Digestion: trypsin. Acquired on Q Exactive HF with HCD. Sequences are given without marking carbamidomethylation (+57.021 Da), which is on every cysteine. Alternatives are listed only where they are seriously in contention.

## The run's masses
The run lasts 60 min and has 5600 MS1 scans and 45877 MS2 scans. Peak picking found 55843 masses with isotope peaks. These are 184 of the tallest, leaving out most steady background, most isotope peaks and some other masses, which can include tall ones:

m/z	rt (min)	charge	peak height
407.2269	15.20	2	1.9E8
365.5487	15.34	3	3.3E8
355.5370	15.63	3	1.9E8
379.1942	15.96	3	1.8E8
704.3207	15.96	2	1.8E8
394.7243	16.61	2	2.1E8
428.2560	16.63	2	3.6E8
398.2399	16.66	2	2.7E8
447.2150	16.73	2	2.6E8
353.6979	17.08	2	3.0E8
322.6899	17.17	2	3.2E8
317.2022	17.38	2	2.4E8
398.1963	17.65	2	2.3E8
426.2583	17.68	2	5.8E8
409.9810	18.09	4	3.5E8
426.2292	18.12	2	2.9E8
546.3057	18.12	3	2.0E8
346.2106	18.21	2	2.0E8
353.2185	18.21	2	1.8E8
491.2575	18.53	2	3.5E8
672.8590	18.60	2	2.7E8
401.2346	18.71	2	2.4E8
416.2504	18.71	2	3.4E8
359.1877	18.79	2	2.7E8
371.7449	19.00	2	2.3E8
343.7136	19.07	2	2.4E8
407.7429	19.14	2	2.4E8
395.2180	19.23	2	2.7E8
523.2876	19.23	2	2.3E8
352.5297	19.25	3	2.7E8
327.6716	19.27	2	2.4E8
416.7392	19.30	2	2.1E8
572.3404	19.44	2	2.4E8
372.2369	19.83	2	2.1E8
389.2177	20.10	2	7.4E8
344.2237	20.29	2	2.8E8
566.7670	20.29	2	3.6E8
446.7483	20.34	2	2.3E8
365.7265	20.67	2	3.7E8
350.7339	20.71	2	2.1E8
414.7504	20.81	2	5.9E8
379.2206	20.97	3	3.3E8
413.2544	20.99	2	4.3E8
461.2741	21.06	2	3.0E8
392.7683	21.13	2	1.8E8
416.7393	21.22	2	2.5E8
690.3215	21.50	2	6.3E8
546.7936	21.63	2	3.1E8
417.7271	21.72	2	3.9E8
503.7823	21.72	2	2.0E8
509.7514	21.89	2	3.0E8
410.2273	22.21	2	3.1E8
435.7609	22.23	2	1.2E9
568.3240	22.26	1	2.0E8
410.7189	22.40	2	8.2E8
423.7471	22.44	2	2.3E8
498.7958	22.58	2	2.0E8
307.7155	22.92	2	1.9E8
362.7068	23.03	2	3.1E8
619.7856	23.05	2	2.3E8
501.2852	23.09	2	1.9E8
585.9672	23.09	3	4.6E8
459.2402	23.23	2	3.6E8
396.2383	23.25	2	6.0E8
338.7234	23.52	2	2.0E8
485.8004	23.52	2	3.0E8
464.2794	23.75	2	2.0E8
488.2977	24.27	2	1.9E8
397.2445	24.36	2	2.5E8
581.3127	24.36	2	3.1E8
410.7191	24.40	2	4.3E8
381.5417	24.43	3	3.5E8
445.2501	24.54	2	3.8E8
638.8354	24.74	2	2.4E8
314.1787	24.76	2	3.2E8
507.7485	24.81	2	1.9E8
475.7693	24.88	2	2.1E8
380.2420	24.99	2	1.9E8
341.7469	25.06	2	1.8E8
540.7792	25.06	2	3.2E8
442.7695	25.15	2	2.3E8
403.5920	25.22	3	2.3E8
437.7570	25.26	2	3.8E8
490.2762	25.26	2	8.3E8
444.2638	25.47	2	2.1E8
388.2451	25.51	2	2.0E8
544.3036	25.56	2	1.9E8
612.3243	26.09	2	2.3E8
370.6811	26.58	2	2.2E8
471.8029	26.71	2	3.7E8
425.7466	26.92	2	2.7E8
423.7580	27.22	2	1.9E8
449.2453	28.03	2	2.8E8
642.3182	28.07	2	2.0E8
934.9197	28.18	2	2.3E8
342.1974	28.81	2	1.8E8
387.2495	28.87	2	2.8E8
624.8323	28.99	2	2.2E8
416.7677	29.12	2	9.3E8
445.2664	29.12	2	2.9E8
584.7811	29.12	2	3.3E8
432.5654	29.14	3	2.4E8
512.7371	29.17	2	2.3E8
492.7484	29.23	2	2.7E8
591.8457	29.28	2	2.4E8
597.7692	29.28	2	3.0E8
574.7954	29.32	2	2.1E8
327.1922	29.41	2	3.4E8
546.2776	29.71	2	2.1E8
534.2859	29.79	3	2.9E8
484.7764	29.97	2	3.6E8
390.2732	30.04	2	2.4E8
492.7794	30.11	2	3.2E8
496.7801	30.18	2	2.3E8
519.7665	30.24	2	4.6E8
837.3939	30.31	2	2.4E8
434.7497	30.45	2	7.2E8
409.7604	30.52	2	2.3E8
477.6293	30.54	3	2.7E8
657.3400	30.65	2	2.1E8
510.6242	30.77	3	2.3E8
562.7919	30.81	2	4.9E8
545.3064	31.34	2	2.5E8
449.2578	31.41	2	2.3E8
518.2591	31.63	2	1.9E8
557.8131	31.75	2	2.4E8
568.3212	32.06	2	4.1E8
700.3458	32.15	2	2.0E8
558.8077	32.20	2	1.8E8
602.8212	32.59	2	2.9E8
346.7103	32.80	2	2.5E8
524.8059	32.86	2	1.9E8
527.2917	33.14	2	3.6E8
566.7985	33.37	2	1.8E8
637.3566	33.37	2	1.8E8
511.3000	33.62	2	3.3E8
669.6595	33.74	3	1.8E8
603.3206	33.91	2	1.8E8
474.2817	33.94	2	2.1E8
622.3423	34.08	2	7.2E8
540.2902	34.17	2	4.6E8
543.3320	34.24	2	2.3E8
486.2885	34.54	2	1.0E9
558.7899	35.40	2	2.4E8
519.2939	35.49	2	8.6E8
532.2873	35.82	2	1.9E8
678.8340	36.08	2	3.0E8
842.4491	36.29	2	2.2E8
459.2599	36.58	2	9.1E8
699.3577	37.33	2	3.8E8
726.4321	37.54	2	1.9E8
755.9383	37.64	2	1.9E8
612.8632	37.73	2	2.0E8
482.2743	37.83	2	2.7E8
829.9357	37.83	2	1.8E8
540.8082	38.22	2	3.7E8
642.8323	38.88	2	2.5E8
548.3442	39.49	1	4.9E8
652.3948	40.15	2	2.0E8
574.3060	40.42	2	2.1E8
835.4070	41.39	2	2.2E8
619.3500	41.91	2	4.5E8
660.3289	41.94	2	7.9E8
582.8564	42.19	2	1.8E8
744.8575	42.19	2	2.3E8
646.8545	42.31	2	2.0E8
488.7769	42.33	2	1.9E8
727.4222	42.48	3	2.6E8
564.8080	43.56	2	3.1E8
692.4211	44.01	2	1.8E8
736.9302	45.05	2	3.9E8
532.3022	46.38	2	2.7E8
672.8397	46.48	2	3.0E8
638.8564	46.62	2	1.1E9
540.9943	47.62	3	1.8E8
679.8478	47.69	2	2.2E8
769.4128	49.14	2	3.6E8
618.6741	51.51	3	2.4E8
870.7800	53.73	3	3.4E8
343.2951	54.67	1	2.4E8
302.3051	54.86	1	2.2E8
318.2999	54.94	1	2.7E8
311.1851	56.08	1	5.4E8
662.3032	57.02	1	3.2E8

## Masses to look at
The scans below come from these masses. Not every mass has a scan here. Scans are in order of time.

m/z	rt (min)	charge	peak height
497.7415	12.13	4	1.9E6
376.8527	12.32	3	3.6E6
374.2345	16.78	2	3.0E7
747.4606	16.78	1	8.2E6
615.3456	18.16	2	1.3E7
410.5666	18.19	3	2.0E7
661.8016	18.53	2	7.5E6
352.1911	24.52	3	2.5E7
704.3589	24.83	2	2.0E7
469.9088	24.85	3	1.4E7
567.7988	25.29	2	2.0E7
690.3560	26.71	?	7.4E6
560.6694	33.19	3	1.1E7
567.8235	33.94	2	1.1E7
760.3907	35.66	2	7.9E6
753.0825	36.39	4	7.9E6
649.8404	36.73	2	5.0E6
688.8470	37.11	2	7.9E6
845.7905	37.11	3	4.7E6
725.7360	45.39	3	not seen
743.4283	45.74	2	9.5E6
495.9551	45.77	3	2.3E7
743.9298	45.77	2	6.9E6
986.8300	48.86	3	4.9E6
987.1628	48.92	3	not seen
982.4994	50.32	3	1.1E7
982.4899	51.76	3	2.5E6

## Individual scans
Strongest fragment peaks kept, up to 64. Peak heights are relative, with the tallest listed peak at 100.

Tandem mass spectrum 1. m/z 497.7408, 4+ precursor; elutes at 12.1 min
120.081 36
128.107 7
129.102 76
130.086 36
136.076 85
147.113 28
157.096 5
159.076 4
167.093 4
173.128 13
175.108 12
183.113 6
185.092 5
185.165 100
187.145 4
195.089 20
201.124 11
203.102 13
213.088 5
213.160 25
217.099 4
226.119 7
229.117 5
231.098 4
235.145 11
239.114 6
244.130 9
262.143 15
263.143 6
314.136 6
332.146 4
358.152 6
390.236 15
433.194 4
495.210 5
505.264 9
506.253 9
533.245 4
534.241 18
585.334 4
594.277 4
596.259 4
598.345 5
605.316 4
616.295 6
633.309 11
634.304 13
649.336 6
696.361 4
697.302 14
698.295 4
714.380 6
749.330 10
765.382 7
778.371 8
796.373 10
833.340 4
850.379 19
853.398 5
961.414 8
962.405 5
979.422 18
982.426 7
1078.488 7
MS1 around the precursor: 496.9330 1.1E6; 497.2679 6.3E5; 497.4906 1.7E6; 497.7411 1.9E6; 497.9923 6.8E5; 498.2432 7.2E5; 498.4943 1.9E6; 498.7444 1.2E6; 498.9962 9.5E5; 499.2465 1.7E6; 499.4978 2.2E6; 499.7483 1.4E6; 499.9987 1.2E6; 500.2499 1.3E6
Peak assignments: y1 (147.113) | y2 (262.143) | y3 (390.236) | y4 (505.264) | y5 (634.304) | y6 (749.330) | y7 (850.379) | y8 (979.422) | y9 (1078.488) | b2 (213.160) | b14 3+ (533.245) | y1-H2O (129.102) | y1-NH3 (130.086) | y2-H2O (244.130) | y5-H2O (616.295) | y8-H2O (961.414) | y8-NH3 (962.405) | a2 (185.165) | internal-HG-CO (167.093) | internal-VT-CO (173.128) | internal-TT-CO (175.108) | internal-VT-H2O (183.113) | internal-TT-H2O (185.092) | internal-HG (195.089) | internal-VT (201.124) | internal-TT (203.102) | internal-ET-H2O (213.088) | internal-VE (229.117) | internal-ET (231.098) | internal-TH (239.114) | internal-HGH (332.146) | internal-GHY (358.152) | internal-THGH (433.194) | internal-HGHY (495.210) | imm(Y) (136.076)
Proposed peptide: IVTTHGHYVETDEDKDK at M+1
Chance of being right: 0.99

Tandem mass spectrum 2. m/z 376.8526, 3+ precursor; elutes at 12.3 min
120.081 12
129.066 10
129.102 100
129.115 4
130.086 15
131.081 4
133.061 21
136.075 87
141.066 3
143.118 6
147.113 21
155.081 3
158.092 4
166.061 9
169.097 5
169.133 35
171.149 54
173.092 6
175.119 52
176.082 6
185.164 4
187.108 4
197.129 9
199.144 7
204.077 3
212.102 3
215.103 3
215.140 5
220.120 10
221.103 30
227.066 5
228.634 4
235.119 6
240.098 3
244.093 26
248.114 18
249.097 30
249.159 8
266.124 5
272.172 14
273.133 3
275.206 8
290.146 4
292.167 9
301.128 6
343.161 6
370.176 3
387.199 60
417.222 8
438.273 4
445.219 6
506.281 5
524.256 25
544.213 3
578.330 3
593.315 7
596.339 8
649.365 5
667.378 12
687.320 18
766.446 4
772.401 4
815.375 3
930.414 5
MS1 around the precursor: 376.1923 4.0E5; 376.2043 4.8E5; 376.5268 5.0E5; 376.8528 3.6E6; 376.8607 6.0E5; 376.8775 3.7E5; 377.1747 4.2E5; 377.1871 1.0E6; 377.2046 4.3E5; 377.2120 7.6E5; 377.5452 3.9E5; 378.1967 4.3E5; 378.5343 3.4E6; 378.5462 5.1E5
Peak assignments: -
Proposed peptide: no reliable match

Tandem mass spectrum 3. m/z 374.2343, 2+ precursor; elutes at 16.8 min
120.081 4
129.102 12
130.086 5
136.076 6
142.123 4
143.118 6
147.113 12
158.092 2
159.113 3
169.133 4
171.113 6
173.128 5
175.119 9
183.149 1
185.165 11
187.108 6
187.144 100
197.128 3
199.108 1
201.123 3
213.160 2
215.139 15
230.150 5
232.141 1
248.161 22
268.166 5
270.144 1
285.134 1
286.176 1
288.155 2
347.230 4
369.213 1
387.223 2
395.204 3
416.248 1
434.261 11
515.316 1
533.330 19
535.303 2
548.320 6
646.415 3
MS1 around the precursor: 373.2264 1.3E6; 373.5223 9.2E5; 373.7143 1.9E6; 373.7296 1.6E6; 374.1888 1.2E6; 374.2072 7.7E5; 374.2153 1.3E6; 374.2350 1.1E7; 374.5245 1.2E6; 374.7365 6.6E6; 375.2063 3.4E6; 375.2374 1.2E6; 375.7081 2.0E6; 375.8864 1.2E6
Peak assignments: y1 (147.113) | y2 (248.161) | y3 (347.230) | y4 (434.261) | y5 (533.330) | y6 (646.415) | b2 (215.139) | y1-H2O (129.102) | y1-NH3 (130.086) | y2-H2O (230.150) | y4-H2O (416.248) | y5-H2O (515.316) | b2-H2O (197.128) | a2 (187.144) | internal-VS-CO (159.113) | internal-VT-CO (173.128) | internal-LV-CO (185.165) | internal-VS (187.108) | internal-VT (201.123) | internal-LV (213.160) | internal-VSV-H2O (268.166) | internal-SVT-H2O (270.144) | internal-VSV (286.176) | internal-SVT (288.155) | internal-VSVT (387.223)
Proposed peptide: TLVSVTK
Chance of being right: 0.95

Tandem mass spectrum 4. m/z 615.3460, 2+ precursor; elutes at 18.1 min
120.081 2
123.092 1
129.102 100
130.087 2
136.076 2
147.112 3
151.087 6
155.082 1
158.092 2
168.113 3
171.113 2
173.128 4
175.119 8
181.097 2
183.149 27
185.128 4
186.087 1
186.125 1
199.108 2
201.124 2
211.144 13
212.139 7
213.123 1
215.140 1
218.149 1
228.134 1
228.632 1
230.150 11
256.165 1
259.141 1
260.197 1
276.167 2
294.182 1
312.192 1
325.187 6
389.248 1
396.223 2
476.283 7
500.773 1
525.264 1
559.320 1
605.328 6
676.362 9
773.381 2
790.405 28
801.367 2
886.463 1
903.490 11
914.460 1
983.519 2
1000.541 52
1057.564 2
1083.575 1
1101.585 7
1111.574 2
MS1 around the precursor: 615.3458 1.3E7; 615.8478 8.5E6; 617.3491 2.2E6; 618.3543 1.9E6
Peak assignments: y1 (175.119) | y2 (276.167) | y3 (389.248) | y4 (476.283) | y5 (605.328) | y6 (676.362) | y7 (790.405) | y8 (903.490) | y9 (1000.541) | y9 2+ (500.773) | y10 (1101.585) | b2 (230.150) | y1-NH3 (158.092) | y2-NH3 (259.141) | y7-NH3 (773.381) | y8-NH3 (886.463) | y9-NH3 (983.519) | y10-H2O (1083.575) | b2-H2O (212.139) | b2-NH3 (213.123) | internal-TP-CO (171.113) | internal-SL-CO (173.128) | internal-TP-H2O (181.097) | internal-PL-CO (183.149) | internal-NA (186.087) | internal-TP (199.108) | internal-SL (201.124) | internal-PL (211.144) | internal-LT (215.140) | internal-LN (228.134) | internal-TPL-H2O (294.182) | internal-TPL (312.192) | internal-PLN (325.187) | internal-PLNA (396.223) | internal-PLNAE (525.264)
Proposed peptide: KTPLNAESLTR
Chance of being right: 0.99

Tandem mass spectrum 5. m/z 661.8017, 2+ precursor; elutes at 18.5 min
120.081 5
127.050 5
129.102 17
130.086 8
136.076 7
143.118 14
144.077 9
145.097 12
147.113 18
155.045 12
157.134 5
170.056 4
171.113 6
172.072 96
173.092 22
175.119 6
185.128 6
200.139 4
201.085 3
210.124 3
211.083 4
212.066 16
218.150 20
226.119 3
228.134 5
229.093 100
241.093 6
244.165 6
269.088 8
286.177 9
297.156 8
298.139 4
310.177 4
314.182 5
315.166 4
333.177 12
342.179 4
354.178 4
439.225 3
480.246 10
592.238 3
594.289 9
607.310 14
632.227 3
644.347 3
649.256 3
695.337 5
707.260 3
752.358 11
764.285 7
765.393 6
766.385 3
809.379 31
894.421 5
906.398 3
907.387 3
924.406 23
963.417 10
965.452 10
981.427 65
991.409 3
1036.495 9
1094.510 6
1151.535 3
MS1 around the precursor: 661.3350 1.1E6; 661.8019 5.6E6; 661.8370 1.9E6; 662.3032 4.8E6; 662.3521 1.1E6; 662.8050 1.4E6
Peak assignments: y1 (147.113) | y2 (218.150) | y3 (333.177) | y4 (480.246) | y5 (594.289) | y6 (695.337) | y7 (752.358) | y8 (809.379) | y9 (924.406) | y10 (981.427) | y11 (1094.510) | y12 (1151.535) | b2 (172.072) | b3 (229.093) | b4 (342.179) | y1-H2O (129.102) | y1-NH3 (130.086) | y2-H2O (200.139) | y3-H2O (315.166) | y9-H2O (906.398) | y9-NH3 (907.387) | y10-H2O (963.417) | b2-NH3 (155.045) | b3-H2O (211.083) | b3-NH3 (212.066) | a2 (144.077) | a4 (314.182) | internal-GL-CO (143.118) | internal-GL (171.113) | internal-GGL (228.134) | imm(F) (120.081)
Proposed peptide: NGGLGN[Deamidated]GGTNFDAK
Chance of being right: 0.99

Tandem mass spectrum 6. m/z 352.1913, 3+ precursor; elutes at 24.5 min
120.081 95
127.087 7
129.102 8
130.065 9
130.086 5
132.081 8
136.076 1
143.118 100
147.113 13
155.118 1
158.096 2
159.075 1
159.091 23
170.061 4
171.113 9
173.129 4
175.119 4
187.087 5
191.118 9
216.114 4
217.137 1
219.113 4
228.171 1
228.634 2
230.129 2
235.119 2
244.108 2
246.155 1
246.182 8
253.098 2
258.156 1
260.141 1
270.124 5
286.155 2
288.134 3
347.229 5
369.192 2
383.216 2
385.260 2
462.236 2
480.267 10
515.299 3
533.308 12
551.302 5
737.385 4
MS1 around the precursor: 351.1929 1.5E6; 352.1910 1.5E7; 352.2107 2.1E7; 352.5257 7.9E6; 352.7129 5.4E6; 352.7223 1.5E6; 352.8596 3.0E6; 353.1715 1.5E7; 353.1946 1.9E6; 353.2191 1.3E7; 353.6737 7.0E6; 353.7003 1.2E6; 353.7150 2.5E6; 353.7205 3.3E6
Peak assignments: y1 (175.119) | y2 (246.155) | y3 (383.216) | y4 (480.267) | y5 (551.302) | y6 (737.385) | y6 2+ (369.192) | b2 (219.113) | a2 (191.118) | internal-AV-CO (143.118) | internal-AV (171.113) | internal-PH (235.119) | internal-VW (286.155) | imm(F) (120.081) | imm(W) (159.091)
Proposed peptide: FAVWAPHAR
Chance of being right: 0.99

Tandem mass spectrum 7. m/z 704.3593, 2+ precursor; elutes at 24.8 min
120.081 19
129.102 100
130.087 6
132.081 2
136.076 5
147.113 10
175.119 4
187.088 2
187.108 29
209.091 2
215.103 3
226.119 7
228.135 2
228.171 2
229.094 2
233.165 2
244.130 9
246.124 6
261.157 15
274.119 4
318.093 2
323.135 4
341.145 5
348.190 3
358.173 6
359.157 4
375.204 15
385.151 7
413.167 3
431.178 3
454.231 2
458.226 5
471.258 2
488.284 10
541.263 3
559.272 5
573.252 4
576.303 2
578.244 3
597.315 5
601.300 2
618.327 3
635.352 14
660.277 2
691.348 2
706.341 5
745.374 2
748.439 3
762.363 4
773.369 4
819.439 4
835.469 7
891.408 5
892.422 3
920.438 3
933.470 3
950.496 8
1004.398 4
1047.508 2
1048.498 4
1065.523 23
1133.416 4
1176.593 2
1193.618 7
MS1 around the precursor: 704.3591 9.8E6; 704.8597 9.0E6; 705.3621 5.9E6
Peak assignments: y1 (147.113) | y2 (261.157) | y4 (488.284) | y5 (635.352) | y6 (748.439) | y7 (835.469) | y8 (950.496) | y9 (1065.523) | y10 (1193.618) | y10 2+ (597.315) | b2 (215.103) | b4 (458.226) | b5 (573.252) | b7 (773.369) | b8 (920.438) | y1-H2O (129.102) | y1-NH3 (130.087) | y2-NH3 (244.130) | y3-NH3 (358.173) | y4-NH3 (471.258) | y5-NH3 (618.327) | y8-NH3 (933.470) | y9-H2O (1047.508) | y9-NH3 (1048.498) | y10-NH3 (1176.593) | a2 (187.108) | a7 (745.374) | internal-LN (228.135) | internal-VK (228.171) | internal-NN (229.094) | internal-DDS (318.093) | internal-SIF (348.190) | internal-KDD (359.157) | internal-FLN (375.204) | internal-DDSI (431.178) | imm(F) (120.081)
Proposed peptide: DVKDDSIFLNNK
Chance of being right: 0.99

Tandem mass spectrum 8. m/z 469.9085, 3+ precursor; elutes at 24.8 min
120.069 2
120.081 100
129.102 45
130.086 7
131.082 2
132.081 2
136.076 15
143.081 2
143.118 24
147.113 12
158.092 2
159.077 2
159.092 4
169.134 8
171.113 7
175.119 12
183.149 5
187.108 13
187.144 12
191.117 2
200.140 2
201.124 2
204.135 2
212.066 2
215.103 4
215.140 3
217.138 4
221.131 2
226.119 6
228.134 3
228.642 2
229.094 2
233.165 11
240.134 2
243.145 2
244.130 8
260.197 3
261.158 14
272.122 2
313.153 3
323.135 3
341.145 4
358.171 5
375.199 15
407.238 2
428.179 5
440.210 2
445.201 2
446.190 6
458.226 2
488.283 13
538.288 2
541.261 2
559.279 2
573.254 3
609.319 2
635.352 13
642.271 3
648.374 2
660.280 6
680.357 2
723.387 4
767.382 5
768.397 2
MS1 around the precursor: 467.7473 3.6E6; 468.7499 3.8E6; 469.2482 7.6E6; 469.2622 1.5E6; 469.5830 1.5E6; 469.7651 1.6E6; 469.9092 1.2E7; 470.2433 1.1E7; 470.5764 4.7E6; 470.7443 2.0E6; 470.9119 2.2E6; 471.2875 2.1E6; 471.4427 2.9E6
The same neutral mass as scan 7, at another charge and at about the same time. Shared peaks include scan 7's b2, b4, b5, y1, y2, y4 and y5.
Peak assignments: y1 (147.113) | y2 (261.158) | y2 2+ (131.082) | y3 (375.199) | y4 (488.283) | y5 (635.352) | b2 (215.103) | b4 (458.226) | b5 (573.254) | b6 (660.280) | y1-H2O (129.102) | y1-NH3 (130.086) | y2-H2O (243.145) | y2-NH3 (244.130) | y3-NH3 (358.171) | b4-H2O (440.210) | b6-H2O (642.271) | a2 (187.108) | internal-LN-CO (200.140) | internal-SI (201.124) | internal-LN (228.134) | internal-NN (229.094) | internal-KDDS (446.190) | imm(F) (120.081)
Proposed peptide: DVKDDSIFLNNK
Chance of being right: 0.99

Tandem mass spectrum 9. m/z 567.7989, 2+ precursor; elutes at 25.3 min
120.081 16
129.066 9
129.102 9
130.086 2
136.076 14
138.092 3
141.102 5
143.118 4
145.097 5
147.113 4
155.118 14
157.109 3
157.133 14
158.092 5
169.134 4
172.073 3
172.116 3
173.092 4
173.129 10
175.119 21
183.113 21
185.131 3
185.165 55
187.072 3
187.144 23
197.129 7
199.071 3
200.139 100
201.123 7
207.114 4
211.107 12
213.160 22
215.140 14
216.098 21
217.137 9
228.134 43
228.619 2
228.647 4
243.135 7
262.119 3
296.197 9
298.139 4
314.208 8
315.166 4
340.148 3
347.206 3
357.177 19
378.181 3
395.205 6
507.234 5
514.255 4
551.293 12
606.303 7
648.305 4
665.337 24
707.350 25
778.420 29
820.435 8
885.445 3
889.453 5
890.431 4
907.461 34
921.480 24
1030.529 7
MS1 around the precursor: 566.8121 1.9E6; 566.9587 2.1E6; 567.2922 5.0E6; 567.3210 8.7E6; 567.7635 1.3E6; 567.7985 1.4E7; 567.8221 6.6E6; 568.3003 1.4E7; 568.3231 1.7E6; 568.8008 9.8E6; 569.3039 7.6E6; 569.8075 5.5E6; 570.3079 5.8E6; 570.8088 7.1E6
Peak assignments: y1 (175.119) | y3 (395.205) | y5 (551.293) | y6 (665.337) | y7 (778.420) | y8 (907.461) | b2 (228.134) | b3 (357.177) | y1-H2O (157.109) | y1-NH3 (158.092) | y3-NH3 (378.181) | y6-NH3 (648.305) | y8-H2O (889.453) | y8-NH3 (890.431) | b2-NH3 (211.107) | b3-NH3 (340.148) | a2 (200.139) | internal-NG (172.073) | internal-LE-CO (215.140) | internal-LE (243.135) | imm(Y) (136.076)
Proposed peptide: NLEINGVGYR
Chance of being right: 0.99

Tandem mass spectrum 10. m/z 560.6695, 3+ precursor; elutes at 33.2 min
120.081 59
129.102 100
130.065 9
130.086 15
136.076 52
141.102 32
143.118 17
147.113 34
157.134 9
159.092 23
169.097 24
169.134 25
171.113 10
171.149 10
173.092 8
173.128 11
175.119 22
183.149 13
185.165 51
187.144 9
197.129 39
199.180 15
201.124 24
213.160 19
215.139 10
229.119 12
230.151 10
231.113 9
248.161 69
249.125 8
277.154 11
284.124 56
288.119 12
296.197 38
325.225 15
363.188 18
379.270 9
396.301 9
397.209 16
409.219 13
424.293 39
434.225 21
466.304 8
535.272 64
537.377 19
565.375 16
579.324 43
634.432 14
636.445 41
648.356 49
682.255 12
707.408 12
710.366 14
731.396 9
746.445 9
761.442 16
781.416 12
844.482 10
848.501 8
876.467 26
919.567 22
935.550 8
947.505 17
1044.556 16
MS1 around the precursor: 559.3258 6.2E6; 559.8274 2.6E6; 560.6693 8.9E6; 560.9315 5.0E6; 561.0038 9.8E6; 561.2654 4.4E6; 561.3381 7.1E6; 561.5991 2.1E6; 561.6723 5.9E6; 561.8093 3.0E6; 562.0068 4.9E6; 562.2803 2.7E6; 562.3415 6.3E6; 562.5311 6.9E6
Peak assignments: y1 (147.113) | y2 (248.161) | y3 (363.188) | y4 (434.225) | y5 (535.272) | y6 (648.356) | y7 (761.442) | y8 (876.467) | y9 (947.505) | y10 (1044.556) | b2 (213.160) | b5 (537.377) | b6 (636.445) | b9 (919.567) | y1-H2O (129.102) | y1-NH3 (130.086) | y2-H2O (230.151) | y3-H2O 2+ (173.092) | a2 (185.165) | internal-PAD (284.124) | internal-TAD (288.119) | internal-PVV (296.197) | internal-KPV (325.225) | internal-PADL (397.209) | internal-KPVV (424.293)
Proposed peptide: VIKPVVPADLLTADTK
Chance of being right: 0.99

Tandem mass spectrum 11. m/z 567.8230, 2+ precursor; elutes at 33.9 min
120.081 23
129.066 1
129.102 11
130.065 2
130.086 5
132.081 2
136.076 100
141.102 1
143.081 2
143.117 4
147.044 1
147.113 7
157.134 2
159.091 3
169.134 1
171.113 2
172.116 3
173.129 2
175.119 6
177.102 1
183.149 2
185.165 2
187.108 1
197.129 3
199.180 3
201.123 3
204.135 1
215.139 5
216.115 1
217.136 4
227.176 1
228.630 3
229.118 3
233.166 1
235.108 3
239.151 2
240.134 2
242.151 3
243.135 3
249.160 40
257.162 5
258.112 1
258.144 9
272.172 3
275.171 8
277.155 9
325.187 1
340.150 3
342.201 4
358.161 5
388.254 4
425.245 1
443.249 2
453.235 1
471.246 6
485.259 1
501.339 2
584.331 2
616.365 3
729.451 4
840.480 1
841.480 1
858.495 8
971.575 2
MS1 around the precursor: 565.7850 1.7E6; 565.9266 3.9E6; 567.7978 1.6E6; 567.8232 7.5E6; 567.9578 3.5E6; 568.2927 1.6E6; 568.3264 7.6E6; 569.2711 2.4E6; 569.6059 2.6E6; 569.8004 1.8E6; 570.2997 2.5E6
Peak assignments: y1 (147.113) | y2 (275.171) | y3 (388.254) | y4 (501.339) | y5 (616.365) | y6 (729.451) | y7 (858.495) | y8 (971.575) | b2 (277.155) | y1-H2O (129.102) | y1-NH3 (130.086) | y2-H2O (257.162) | y2-NH3 (258.144) | y7-H2O (840.480) | a2 (249.160) | internal-LI-CO (199.180) | internal-ID-CO (201.123) | internal-LE-CO (215.139) | internal-LI (227.176) | internal-ID (229.118) | internal-IQ (242.151) | internal-LE (243.135) | internal-EID-H2O (340.150) | internal-IDL (342.201) | internal-EID (358.161) | internal-LEID (471.246) | imm(Y) (136.076)
Proposed peptide: YLEIDLIQK
Chance of being right: 0.99

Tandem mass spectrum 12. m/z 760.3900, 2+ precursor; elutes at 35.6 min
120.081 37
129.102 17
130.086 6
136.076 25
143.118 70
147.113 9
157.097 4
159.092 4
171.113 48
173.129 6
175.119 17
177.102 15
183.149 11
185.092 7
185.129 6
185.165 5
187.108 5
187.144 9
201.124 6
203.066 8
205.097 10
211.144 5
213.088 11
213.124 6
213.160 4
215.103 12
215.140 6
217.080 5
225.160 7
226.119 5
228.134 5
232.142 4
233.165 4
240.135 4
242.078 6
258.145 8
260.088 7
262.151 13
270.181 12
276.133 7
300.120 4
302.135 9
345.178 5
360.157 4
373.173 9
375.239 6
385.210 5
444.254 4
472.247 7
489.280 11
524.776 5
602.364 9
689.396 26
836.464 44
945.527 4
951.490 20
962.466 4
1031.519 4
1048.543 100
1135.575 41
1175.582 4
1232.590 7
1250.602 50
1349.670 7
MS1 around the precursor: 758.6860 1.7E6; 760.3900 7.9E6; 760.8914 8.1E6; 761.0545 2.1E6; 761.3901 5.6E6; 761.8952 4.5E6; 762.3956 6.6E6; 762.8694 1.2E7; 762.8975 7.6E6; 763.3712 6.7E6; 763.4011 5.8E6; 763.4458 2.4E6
Peak assignments: y1 (175.119) | y2 (262.151) | y3 (375.239) | y4 (489.280) | y5 (602.364) | y6 (689.396) | y7 (836.464) | y8 (951.490) | y9 (1048.543) | y9 2+ (524.776) | y10 (1135.575) | y11 (1250.602) | y12 (1349.670) | b2 (171.113) | b3 (270.181) | b4 (385.210) | y11-H2O (1232.590) | a2 (143.118) | internal-SP-CO (157.097) | internal-SL-CO (173.129) | internal-SP (185.092) | internal-LV-CO (185.165) | internal-VD-CO (187.108) | internal-SL (201.124) | internal-DS (203.066) | internal-PD (213.088) | internal-LV (213.160) | internal-VD (215.103) | internal-LN (228.134) | internal-DSP (300.120) | internal-VDS (302.135) | internal-PDF (360.157) | imm(F) (120.081)
Proposed peptide: GLVDSPDFSLNISR
Chance of being right: 0.99

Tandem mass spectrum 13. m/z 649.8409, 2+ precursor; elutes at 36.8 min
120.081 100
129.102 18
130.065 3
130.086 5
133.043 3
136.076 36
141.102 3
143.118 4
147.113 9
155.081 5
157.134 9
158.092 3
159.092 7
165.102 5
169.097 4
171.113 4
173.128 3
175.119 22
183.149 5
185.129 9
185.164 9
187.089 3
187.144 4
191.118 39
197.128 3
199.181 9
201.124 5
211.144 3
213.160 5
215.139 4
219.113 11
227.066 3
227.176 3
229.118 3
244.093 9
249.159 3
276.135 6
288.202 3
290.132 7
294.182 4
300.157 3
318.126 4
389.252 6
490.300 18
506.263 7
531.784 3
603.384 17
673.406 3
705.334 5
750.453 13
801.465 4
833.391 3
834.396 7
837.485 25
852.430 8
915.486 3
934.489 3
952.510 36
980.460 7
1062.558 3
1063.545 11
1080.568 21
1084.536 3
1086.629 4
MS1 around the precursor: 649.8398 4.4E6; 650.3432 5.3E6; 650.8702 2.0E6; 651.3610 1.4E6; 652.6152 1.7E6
Peak assignments: y1 (175.119) | y2 (288.202) | y3 (389.252) | y4 (490.300) | y5 (603.384) | y6 (750.453) | y7 (837.485) | y8 (952.510) | y9 (1080.568) | b2 (219.113) | y1-NH3 (158.092) | y9-H2O (1062.558) | y9-NH3 (1063.545) | y9-H2O 2+ (531.784) | a2 (191.118) | internal-LT-CO (187.144) | internal-LT-H2O (197.128) | internal-LT (215.139) | internal-QD (244.093) | internal-FQ (276.135) | imm(F) (120.081)
Proposed peptide: AFQDSFLTTLR
Chance of being right: 0.99

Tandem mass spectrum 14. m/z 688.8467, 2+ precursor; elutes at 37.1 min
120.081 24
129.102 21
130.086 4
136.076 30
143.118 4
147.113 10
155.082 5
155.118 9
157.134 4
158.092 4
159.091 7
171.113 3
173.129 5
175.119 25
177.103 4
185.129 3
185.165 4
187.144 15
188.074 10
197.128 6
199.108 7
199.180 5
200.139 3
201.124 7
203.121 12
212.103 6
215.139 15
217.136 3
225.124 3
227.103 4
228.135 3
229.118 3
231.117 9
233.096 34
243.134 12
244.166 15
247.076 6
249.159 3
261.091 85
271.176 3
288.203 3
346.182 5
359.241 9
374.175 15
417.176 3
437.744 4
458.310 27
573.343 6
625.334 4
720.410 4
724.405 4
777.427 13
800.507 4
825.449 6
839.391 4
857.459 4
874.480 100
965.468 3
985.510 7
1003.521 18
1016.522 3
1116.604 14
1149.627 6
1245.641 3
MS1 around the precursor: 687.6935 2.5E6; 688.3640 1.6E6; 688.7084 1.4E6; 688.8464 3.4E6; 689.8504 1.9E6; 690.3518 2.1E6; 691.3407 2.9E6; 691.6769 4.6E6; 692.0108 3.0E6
Peak assignments: y1 (175.119) | y2 (288.203) | y4 (458.310) | y6 (720.410) | y7 (777.427) | y8 (874.480) | y8 2+ (437.744) | y9 (1003.521) | y10 (1116.604) | y11 (1245.641) | b2 (261.091) | b3 (374.175) | y1-NH3 (158.092) | y2-NH3 (271.176) | y8-NH3 (857.459) | y9-H2O (985.510) | a2 (233.096) | a3 (346.182) | internal-GL-CO (143.118) | internal-PG (155.082) | internal-GL (171.113) | internal-EP-CO (199.108) | internal-EI-CO (215.139) | internal-EI-H2O (225.124) | internal-EP (227.103) | internal-EI (243.134) | internal-PGFD (417.176) | imm(F) (120.081)
Proposed peptide: MEIEPGFDGLIR
Chance of being right: 0.99

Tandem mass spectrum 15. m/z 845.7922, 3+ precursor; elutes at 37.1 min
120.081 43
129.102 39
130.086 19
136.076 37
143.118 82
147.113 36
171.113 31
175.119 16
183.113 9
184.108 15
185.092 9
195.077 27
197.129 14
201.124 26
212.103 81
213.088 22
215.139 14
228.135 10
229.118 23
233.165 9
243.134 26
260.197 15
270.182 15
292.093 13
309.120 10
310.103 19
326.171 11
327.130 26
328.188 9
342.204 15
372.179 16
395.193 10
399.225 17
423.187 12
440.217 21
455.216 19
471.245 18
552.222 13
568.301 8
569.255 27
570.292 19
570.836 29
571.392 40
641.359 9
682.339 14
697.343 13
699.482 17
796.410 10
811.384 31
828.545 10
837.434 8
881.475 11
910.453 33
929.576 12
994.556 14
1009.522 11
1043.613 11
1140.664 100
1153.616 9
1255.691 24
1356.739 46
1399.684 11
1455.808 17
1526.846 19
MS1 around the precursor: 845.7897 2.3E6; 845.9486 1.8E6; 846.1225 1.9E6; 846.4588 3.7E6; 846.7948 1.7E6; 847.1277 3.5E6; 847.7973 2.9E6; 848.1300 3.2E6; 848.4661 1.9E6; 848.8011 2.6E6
Peak assignments: y1 (147.113) | y2 (260.197) | y6 (699.482) | y8 (929.576) | y9 (1043.613) | y10 (1140.664) | y10 2+ (570.836) | y11 (1255.691) | y12 (1356.739) | y13 (1455.808) | y14 (1526.846) | b2 (212.103) | b3 (327.130) | b4 (440.217) | b5 (569.255) | b8 (910.453) | b9 (1009.522) | y1-H2O (129.102) | y1-NH3 (130.086) | b2-NH3 (195.077) | b3-H2O (309.120) | b3-NH3 (310.103) | b4-NH3 (423.187) | a2 (184.108) | internal-VA-CO (143.118) | internal-VA (171.113) | internal-VT-H2O (183.113) | internal-PD-CO (185.092) | internal-TL-H2O (197.129) | internal-VT (201.124) | internal-PD (213.088) | internal-TL (215.139) | internal-DI (229.118) | internal-IE (243.134) | internal-VAV (270.182) | internal-PDI (326.171) | internal-IEV (342.204) | internal-PDIE (455.216) | internal-IEVE (471.245) | internal-PNTEK (570.292)
Proposed peptide: NPDIEVEIVAVTDPNTEKPTLLK
Chance of being right: 0.99

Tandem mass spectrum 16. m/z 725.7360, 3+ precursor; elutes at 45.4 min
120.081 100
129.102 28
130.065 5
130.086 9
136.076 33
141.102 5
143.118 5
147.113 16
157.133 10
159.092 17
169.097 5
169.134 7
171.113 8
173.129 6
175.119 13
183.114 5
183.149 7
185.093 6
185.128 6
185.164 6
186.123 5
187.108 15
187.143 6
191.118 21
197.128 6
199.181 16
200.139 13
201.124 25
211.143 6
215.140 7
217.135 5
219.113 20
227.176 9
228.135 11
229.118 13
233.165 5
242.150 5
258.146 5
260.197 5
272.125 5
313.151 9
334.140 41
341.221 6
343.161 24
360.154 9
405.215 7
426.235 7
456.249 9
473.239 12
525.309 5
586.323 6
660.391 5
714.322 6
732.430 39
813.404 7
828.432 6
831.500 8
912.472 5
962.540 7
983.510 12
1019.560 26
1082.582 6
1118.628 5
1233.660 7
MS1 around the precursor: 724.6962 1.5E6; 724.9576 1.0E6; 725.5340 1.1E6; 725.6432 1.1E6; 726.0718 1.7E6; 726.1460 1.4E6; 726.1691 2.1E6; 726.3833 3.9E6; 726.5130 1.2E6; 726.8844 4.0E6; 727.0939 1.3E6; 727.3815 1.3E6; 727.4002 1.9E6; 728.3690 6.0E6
Peak assignments: y1 (147.113) | y8 (813.404) | y9 (912.472) | y10 (983.510) | y11 (1082.582) | b2 (229.118) | b3 (343.161) | b4 (456.249) | y1-H2O (129.102) | y1-NH3 (130.086) | y2-H2O (186.123) | y2-NH3 (187.108) | b10-H2O (962.540) | a2 (201.124)
Proposed peptide: DINLLVPSGALVAVVGHVGCGK
Chance of being right: 0.90
Likely also present: FADVGMVPFDLIK [z=2] - b2 (219.113) | y2 (260.197) | b3 (334.140) | y6 (732.430) | y7 (831.500) | y9 (1019.560) | y10 (1118.628) | y11 (1233.660)

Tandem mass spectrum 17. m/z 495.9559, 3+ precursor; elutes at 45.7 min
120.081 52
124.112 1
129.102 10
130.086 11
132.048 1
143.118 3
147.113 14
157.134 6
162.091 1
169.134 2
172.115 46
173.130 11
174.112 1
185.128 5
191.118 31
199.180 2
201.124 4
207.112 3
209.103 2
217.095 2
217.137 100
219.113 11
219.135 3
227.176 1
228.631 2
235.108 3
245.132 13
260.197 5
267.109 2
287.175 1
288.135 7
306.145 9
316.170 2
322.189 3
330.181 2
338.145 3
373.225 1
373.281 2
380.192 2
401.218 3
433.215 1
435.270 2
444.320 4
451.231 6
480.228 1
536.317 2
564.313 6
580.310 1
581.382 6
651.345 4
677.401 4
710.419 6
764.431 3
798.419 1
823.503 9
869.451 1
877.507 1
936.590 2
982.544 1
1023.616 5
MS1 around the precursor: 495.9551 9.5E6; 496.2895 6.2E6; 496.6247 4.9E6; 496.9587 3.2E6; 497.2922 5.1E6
Peak assignments: y1 (147.113) | y2 (260.197) | y3 (373.281) | y4 (444.320) | y5 (581.382) | y6 (710.419) | y7 (823.503) | y8 (936.590) | y9 (1023.616) | b2 (245.132) | b3 (316.170) | y1-H2O (129.102) | y1-NH3 (130.086) | a2 (217.137) | internal-IA-CO (157.134) | internal-SI-CO (173.130) | internal-IA (185.128) | internal-AF-CO (191.118) | internal-IL-CO (199.180) | internal-SI (201.124) | internal-FS-CO (207.112) | internal-HA (209.103) | internal-AF (219.113) | internal-IL (227.176) | internal-FS (235.108) | internal-EH (267.109) | internal-AFS-H2O (288.135) | internal-AFS (306.145) | internal-HAL (322.189) | internal-EHA (338.145) | internal-LEH (380.192) | internal-HALL (435.270) | internal-LEHA (451.231) | imm(F) (120.081)
Proposed peptide: MIAFSILEHALLK
Chance of being right: 0.99

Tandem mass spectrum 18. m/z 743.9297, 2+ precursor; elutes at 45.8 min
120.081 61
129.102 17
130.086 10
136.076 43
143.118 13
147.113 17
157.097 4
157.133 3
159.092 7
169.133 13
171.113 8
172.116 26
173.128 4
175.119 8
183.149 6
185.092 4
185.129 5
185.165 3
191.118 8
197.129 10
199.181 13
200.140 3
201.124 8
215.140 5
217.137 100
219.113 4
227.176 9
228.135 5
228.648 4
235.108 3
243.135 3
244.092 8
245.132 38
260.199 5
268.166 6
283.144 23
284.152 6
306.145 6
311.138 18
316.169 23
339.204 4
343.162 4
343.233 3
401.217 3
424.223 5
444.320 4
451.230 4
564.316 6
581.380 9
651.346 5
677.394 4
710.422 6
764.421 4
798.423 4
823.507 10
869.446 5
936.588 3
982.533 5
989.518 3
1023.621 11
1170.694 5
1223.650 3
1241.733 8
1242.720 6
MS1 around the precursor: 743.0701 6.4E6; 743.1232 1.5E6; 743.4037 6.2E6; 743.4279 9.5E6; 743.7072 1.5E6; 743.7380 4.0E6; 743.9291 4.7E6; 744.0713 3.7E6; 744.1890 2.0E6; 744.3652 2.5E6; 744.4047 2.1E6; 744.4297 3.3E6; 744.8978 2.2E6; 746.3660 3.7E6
Peak assignments: y1 (147.113) | y2 (260.199) | y4 (444.320) | y5 (581.380) | y6 (710.422) | y7 (823.507) | y8 (936.588) | y9 (1023.621) | y10 (1170.694) | y11 (1241.733) | b2 (245.132) | b3 (316.169) | y1-H2O (129.102) | y1-NH3 (130.086) | a2 (217.137) | internal-IA-CO (157.133) | internal-SI-CO (173.128) | internal-IA (185.129) | internal-AF-CO (191.118) | internal-IL-CO (199.181) | internal-SI (201.124) | internal-LE-CO (215.140) | internal-AF (219.113) | internal-IL (227.176) | internal-FS (235.108) | internal-LE (243.135) | internal-AFS (306.145) | internal-LEHA (451.230) | imm(F) (120.081)
Proposed peptide: MIAFSILEHALLK at M+1
Chance of being right: 0.99

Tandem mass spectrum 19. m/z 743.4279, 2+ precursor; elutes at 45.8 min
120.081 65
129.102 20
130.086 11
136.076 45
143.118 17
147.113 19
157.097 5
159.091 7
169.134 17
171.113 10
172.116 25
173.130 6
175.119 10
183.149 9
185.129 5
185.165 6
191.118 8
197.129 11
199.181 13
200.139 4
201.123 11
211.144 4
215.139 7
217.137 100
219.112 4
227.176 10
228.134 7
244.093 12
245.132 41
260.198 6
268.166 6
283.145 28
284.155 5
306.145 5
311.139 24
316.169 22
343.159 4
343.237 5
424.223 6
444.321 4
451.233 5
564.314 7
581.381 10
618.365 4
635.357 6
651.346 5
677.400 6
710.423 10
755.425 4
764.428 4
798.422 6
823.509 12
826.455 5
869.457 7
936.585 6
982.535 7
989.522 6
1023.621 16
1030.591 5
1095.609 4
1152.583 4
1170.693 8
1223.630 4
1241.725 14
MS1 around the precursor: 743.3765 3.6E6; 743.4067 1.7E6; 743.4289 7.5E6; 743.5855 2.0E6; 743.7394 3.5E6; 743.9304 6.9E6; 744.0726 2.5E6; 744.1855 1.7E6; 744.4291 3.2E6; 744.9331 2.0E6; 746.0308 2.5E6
Same neutral mass as scan 17, in a different charge state and at about the same time. Shared peaks include that scan's y1, y2, y4, y5, y6, y7, y8 and y9.
Peak assignments: y1 (147.113) | y2 (260.198) | y4 (444.321) | y5 (581.381) | y6 (710.423) | y7 (823.509) | y8 (936.585) | y9 (1023.621) | y10 (1170.693) | y11 (1241.725) | b2 (245.132) | b3 (316.169) | y1-H2O (129.102) | y1-NH3 (130.086) | a2 (217.137) | internal-SI-CO (173.130) | internal-IA (185.129) | internal-AF-CO (191.118) | internal-IL-CO (199.181) | internal-SI (201.123) | internal-AF (219.112) | internal-IL (227.176) | internal-AFS (306.145) | internal-LEHA (451.233) | imm(F) (120.081)
Proposed peptide: MIAFSILEHALLK
Chance of being right: 0.99
Likely also present: FYIILSPVAAYYAHGFAPVK [z=3] - b2 (311.139) | y3 (343.237) | b3 (424.223) | y6 (618.365) | y7 (755.425) | y8 (826.455) | y9 (989.522) | y10 (1152.583) | y11 (1223.630)

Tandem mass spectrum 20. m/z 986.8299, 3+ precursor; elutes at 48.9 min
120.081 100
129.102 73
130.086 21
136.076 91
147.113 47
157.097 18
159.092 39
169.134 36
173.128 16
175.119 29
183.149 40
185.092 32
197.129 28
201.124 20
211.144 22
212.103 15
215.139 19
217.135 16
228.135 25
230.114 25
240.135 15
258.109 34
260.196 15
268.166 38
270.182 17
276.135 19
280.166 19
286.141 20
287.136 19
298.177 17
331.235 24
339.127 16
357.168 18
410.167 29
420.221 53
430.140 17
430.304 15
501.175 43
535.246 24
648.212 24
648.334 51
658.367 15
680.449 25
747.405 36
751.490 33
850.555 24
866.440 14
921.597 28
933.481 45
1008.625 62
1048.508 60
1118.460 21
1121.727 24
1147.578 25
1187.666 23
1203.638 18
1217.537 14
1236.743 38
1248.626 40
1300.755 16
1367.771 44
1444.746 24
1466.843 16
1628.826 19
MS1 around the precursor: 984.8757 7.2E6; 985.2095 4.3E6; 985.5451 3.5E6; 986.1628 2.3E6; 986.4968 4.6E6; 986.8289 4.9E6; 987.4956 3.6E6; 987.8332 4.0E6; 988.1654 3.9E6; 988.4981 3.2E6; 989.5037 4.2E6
Peak assignments: y1 (147.113) | y2 (260.196) | y3 (331.235) | y4 (430.304) | y6 (680.449) | y7 (751.490) | y8 (850.555) | y9 (921.597) | y10 (1008.625) | y12 (1236.743) | y13 (1367.771) | y14 (1466.843) | b2 (230.114) | b3 (287.136) | y1-H2O (129.102) | y1-NH3 (130.086) | b2-H2O (212.103) | b4-NH3 (430.140) | b5-NH3 (501.175) | b6-NH3 (648.212) | b11-H2O (1118.460) | b12-H2O (1217.537)
Proposed peptide: QTGCAM[Oxidation]LAEASVQEVMDLSAVAHLVAIK
Chance of being right: 0.99

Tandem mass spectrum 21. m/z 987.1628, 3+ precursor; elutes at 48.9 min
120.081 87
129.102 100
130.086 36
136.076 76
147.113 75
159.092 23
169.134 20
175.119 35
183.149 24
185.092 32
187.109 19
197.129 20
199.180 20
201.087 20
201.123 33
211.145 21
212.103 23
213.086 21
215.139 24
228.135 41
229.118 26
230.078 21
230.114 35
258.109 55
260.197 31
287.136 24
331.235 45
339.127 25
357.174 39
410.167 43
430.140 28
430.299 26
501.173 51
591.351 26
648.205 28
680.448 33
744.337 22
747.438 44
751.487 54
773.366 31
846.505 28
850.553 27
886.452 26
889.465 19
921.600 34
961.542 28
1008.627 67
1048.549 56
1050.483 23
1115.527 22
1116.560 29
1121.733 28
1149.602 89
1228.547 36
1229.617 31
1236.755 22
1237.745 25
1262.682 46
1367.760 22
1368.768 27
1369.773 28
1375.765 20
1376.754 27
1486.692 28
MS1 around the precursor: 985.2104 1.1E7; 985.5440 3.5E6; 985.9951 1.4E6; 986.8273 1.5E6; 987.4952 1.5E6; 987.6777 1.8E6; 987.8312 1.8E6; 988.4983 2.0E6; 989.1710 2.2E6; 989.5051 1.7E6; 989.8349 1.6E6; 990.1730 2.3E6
Peak assignments: y1 (147.113) | y2 (260.197) | y3 (331.235) | y4 (430.299) | y6 (680.448) | y7 (751.487) | y8 (850.553) | y9 (921.600) | y10 (1008.627) | y12 (1236.755) | y13 (1367.760) | b2 (230.114) | b3 (287.136) | y1-H2O (129.102) | y1-NH3 (130.086) | b2-H2O (212.103) | b2-NH3 (213.086) | b4-NH3 (430.140) | b5-NH3 (501.173) | b6-NH3 (648.205) | y13 13C (1368.768) | y13 13C2 (1369.773)
Proposed peptide: QTGCAM[Oxidation]LAEASVQEVMDLSAVAHLVAIK at M+1
Chance of being right: 0.85

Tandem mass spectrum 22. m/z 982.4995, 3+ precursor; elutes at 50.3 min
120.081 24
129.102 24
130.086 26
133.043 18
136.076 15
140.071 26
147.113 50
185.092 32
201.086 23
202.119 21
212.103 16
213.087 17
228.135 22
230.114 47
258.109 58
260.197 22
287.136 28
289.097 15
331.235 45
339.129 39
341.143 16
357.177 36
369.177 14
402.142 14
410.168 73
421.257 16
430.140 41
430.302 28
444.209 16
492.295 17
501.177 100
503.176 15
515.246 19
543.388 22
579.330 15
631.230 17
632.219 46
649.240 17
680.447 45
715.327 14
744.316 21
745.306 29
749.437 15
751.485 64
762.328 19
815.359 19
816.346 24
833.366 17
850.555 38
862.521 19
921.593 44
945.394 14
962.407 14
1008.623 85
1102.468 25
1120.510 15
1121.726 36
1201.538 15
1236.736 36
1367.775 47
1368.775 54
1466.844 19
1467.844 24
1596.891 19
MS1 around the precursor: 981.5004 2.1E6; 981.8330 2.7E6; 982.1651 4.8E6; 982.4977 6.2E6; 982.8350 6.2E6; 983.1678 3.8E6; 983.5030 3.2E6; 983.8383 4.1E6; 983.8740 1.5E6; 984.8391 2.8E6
Peak assignments: y1 (147.113) | y2 (260.197) | y3 (331.235) | y4 (430.302) | y5 (543.388) | y6 (680.447) | y7 (751.485) | y8 (850.555) | y9 (921.593) | y10 (1008.623) | y12 (1236.736) | y13 (1367.775) | y14 (1466.844) | b2 (230.114) | b3 (287.136) | b6 (649.240) | b7 (762.328) | b8 (833.366) | b9 (962.407) | y1-H2O (129.102) | y1-NH3 (130.086) | b2-H2O (212.103) | b2-NH3 (213.087) | b4-NH3 (430.140) | b5-NH3 (501.177) | b6-H2O (631.230) | b6-NH3 (632.219) | b7-H2O (744.316) | b7-NH3 (745.306) | b8-H2O (815.359) | b8-NH3 (816.346) | b11-H2O (1102.468) | b12-H2O (1201.538) | a2 (202.119) | internal-AE (201.086) | internal-VQ (228.135) | internal-QE (258.109) | internal-GCA (289.097) | internal-VQE (357.177) | internal-VAHL (421.257) | internal-SVQE (444.209) | imm(C(cam)) (133.043) | y13 13C (1368.775) | y14 13C (1467.844)
Proposed peptide: QTGCAMLAEASVQEVMDLSAVAHLVAIK at M+3
Chance of being right: 0.99

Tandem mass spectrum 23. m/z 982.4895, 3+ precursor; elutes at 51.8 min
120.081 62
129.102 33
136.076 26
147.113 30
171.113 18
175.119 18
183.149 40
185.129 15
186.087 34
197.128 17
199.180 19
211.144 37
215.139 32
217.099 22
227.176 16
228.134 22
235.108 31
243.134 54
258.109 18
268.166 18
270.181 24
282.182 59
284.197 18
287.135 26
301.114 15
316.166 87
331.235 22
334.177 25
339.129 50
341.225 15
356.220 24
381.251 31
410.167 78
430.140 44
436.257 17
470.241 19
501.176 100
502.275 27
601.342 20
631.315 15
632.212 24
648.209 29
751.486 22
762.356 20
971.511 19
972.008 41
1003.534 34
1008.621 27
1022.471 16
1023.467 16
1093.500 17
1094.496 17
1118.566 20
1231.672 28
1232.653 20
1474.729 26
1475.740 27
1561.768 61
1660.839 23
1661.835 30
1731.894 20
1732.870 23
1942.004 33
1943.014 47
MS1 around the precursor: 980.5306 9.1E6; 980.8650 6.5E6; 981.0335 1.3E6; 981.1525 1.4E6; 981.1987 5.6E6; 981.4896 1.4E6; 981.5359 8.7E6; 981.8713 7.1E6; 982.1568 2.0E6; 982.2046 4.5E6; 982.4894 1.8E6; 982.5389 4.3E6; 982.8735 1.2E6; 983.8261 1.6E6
Peak assignments: y1 (147.113) | y3 (331.235) | y7 (751.486) | y10 (1008.621) | y1-H2O (129.102) | b4-H2O (430.140) | b5-H2O (501.176) | b6-H2O (632.212)
Proposed peptide: Q[Deamidated]TGCAMLAEASVQEVMDLSAVAHLVAIK at M+2
Chance of being right: 0.50
Other contenders: QTGCAMLAEASVQ[Deamidated]EVMDLSAVAHLVAIK at M+2 [0.05]

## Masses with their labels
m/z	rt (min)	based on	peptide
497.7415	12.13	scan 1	IVTTHGHYVETDEDKDK at M+1
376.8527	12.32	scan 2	unlabelled
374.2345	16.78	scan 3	TLVSVTK
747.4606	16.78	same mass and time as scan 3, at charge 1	TLVSVTK
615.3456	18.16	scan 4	KTPLNAESLTR
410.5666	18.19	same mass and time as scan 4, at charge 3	KTPLNAESLTR
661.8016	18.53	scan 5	NGGLGN[Deamidated]GGTNFDAK
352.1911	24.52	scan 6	FAVWAPHAR
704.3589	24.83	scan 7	DVKDDSIFLNNK
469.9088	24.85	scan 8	DVKDDSIFLNNK
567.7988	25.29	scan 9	NLEINGVGYR
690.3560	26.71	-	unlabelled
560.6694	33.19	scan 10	VIKPVVPADLLTADTK
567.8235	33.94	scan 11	YLEIDLIQK
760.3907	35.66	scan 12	GLVDSPDFSLNISR
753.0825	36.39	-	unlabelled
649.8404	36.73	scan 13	AFQDSFLTTLR
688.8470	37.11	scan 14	MEIEPGFDGLIR
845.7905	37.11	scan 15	NPDIEVEIVAVTDPNTEKPTLLK
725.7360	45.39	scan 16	DINLLVPSGALVAVVGHVGCGK
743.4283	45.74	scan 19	MIAFSILEHALLK
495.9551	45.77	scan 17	MIAFSILEHALLK
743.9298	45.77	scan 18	MIAFSILEHALLK at M+1
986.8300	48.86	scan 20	QTGCAM[Oxidation]LAEASVQEVMDLSAVAHLVAIK
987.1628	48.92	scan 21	QTGCAM[Oxidation]LAEASVQEVMDLSAVAHLVAIK at M+1
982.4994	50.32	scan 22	QTGCAMLAEASVQEVMDLSAVAHLVAIK at M+3
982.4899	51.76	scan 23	Q[Deamidated]TGCAMLAEASVQEVMDLSAVAHLVAIK at M+2 (uncertain)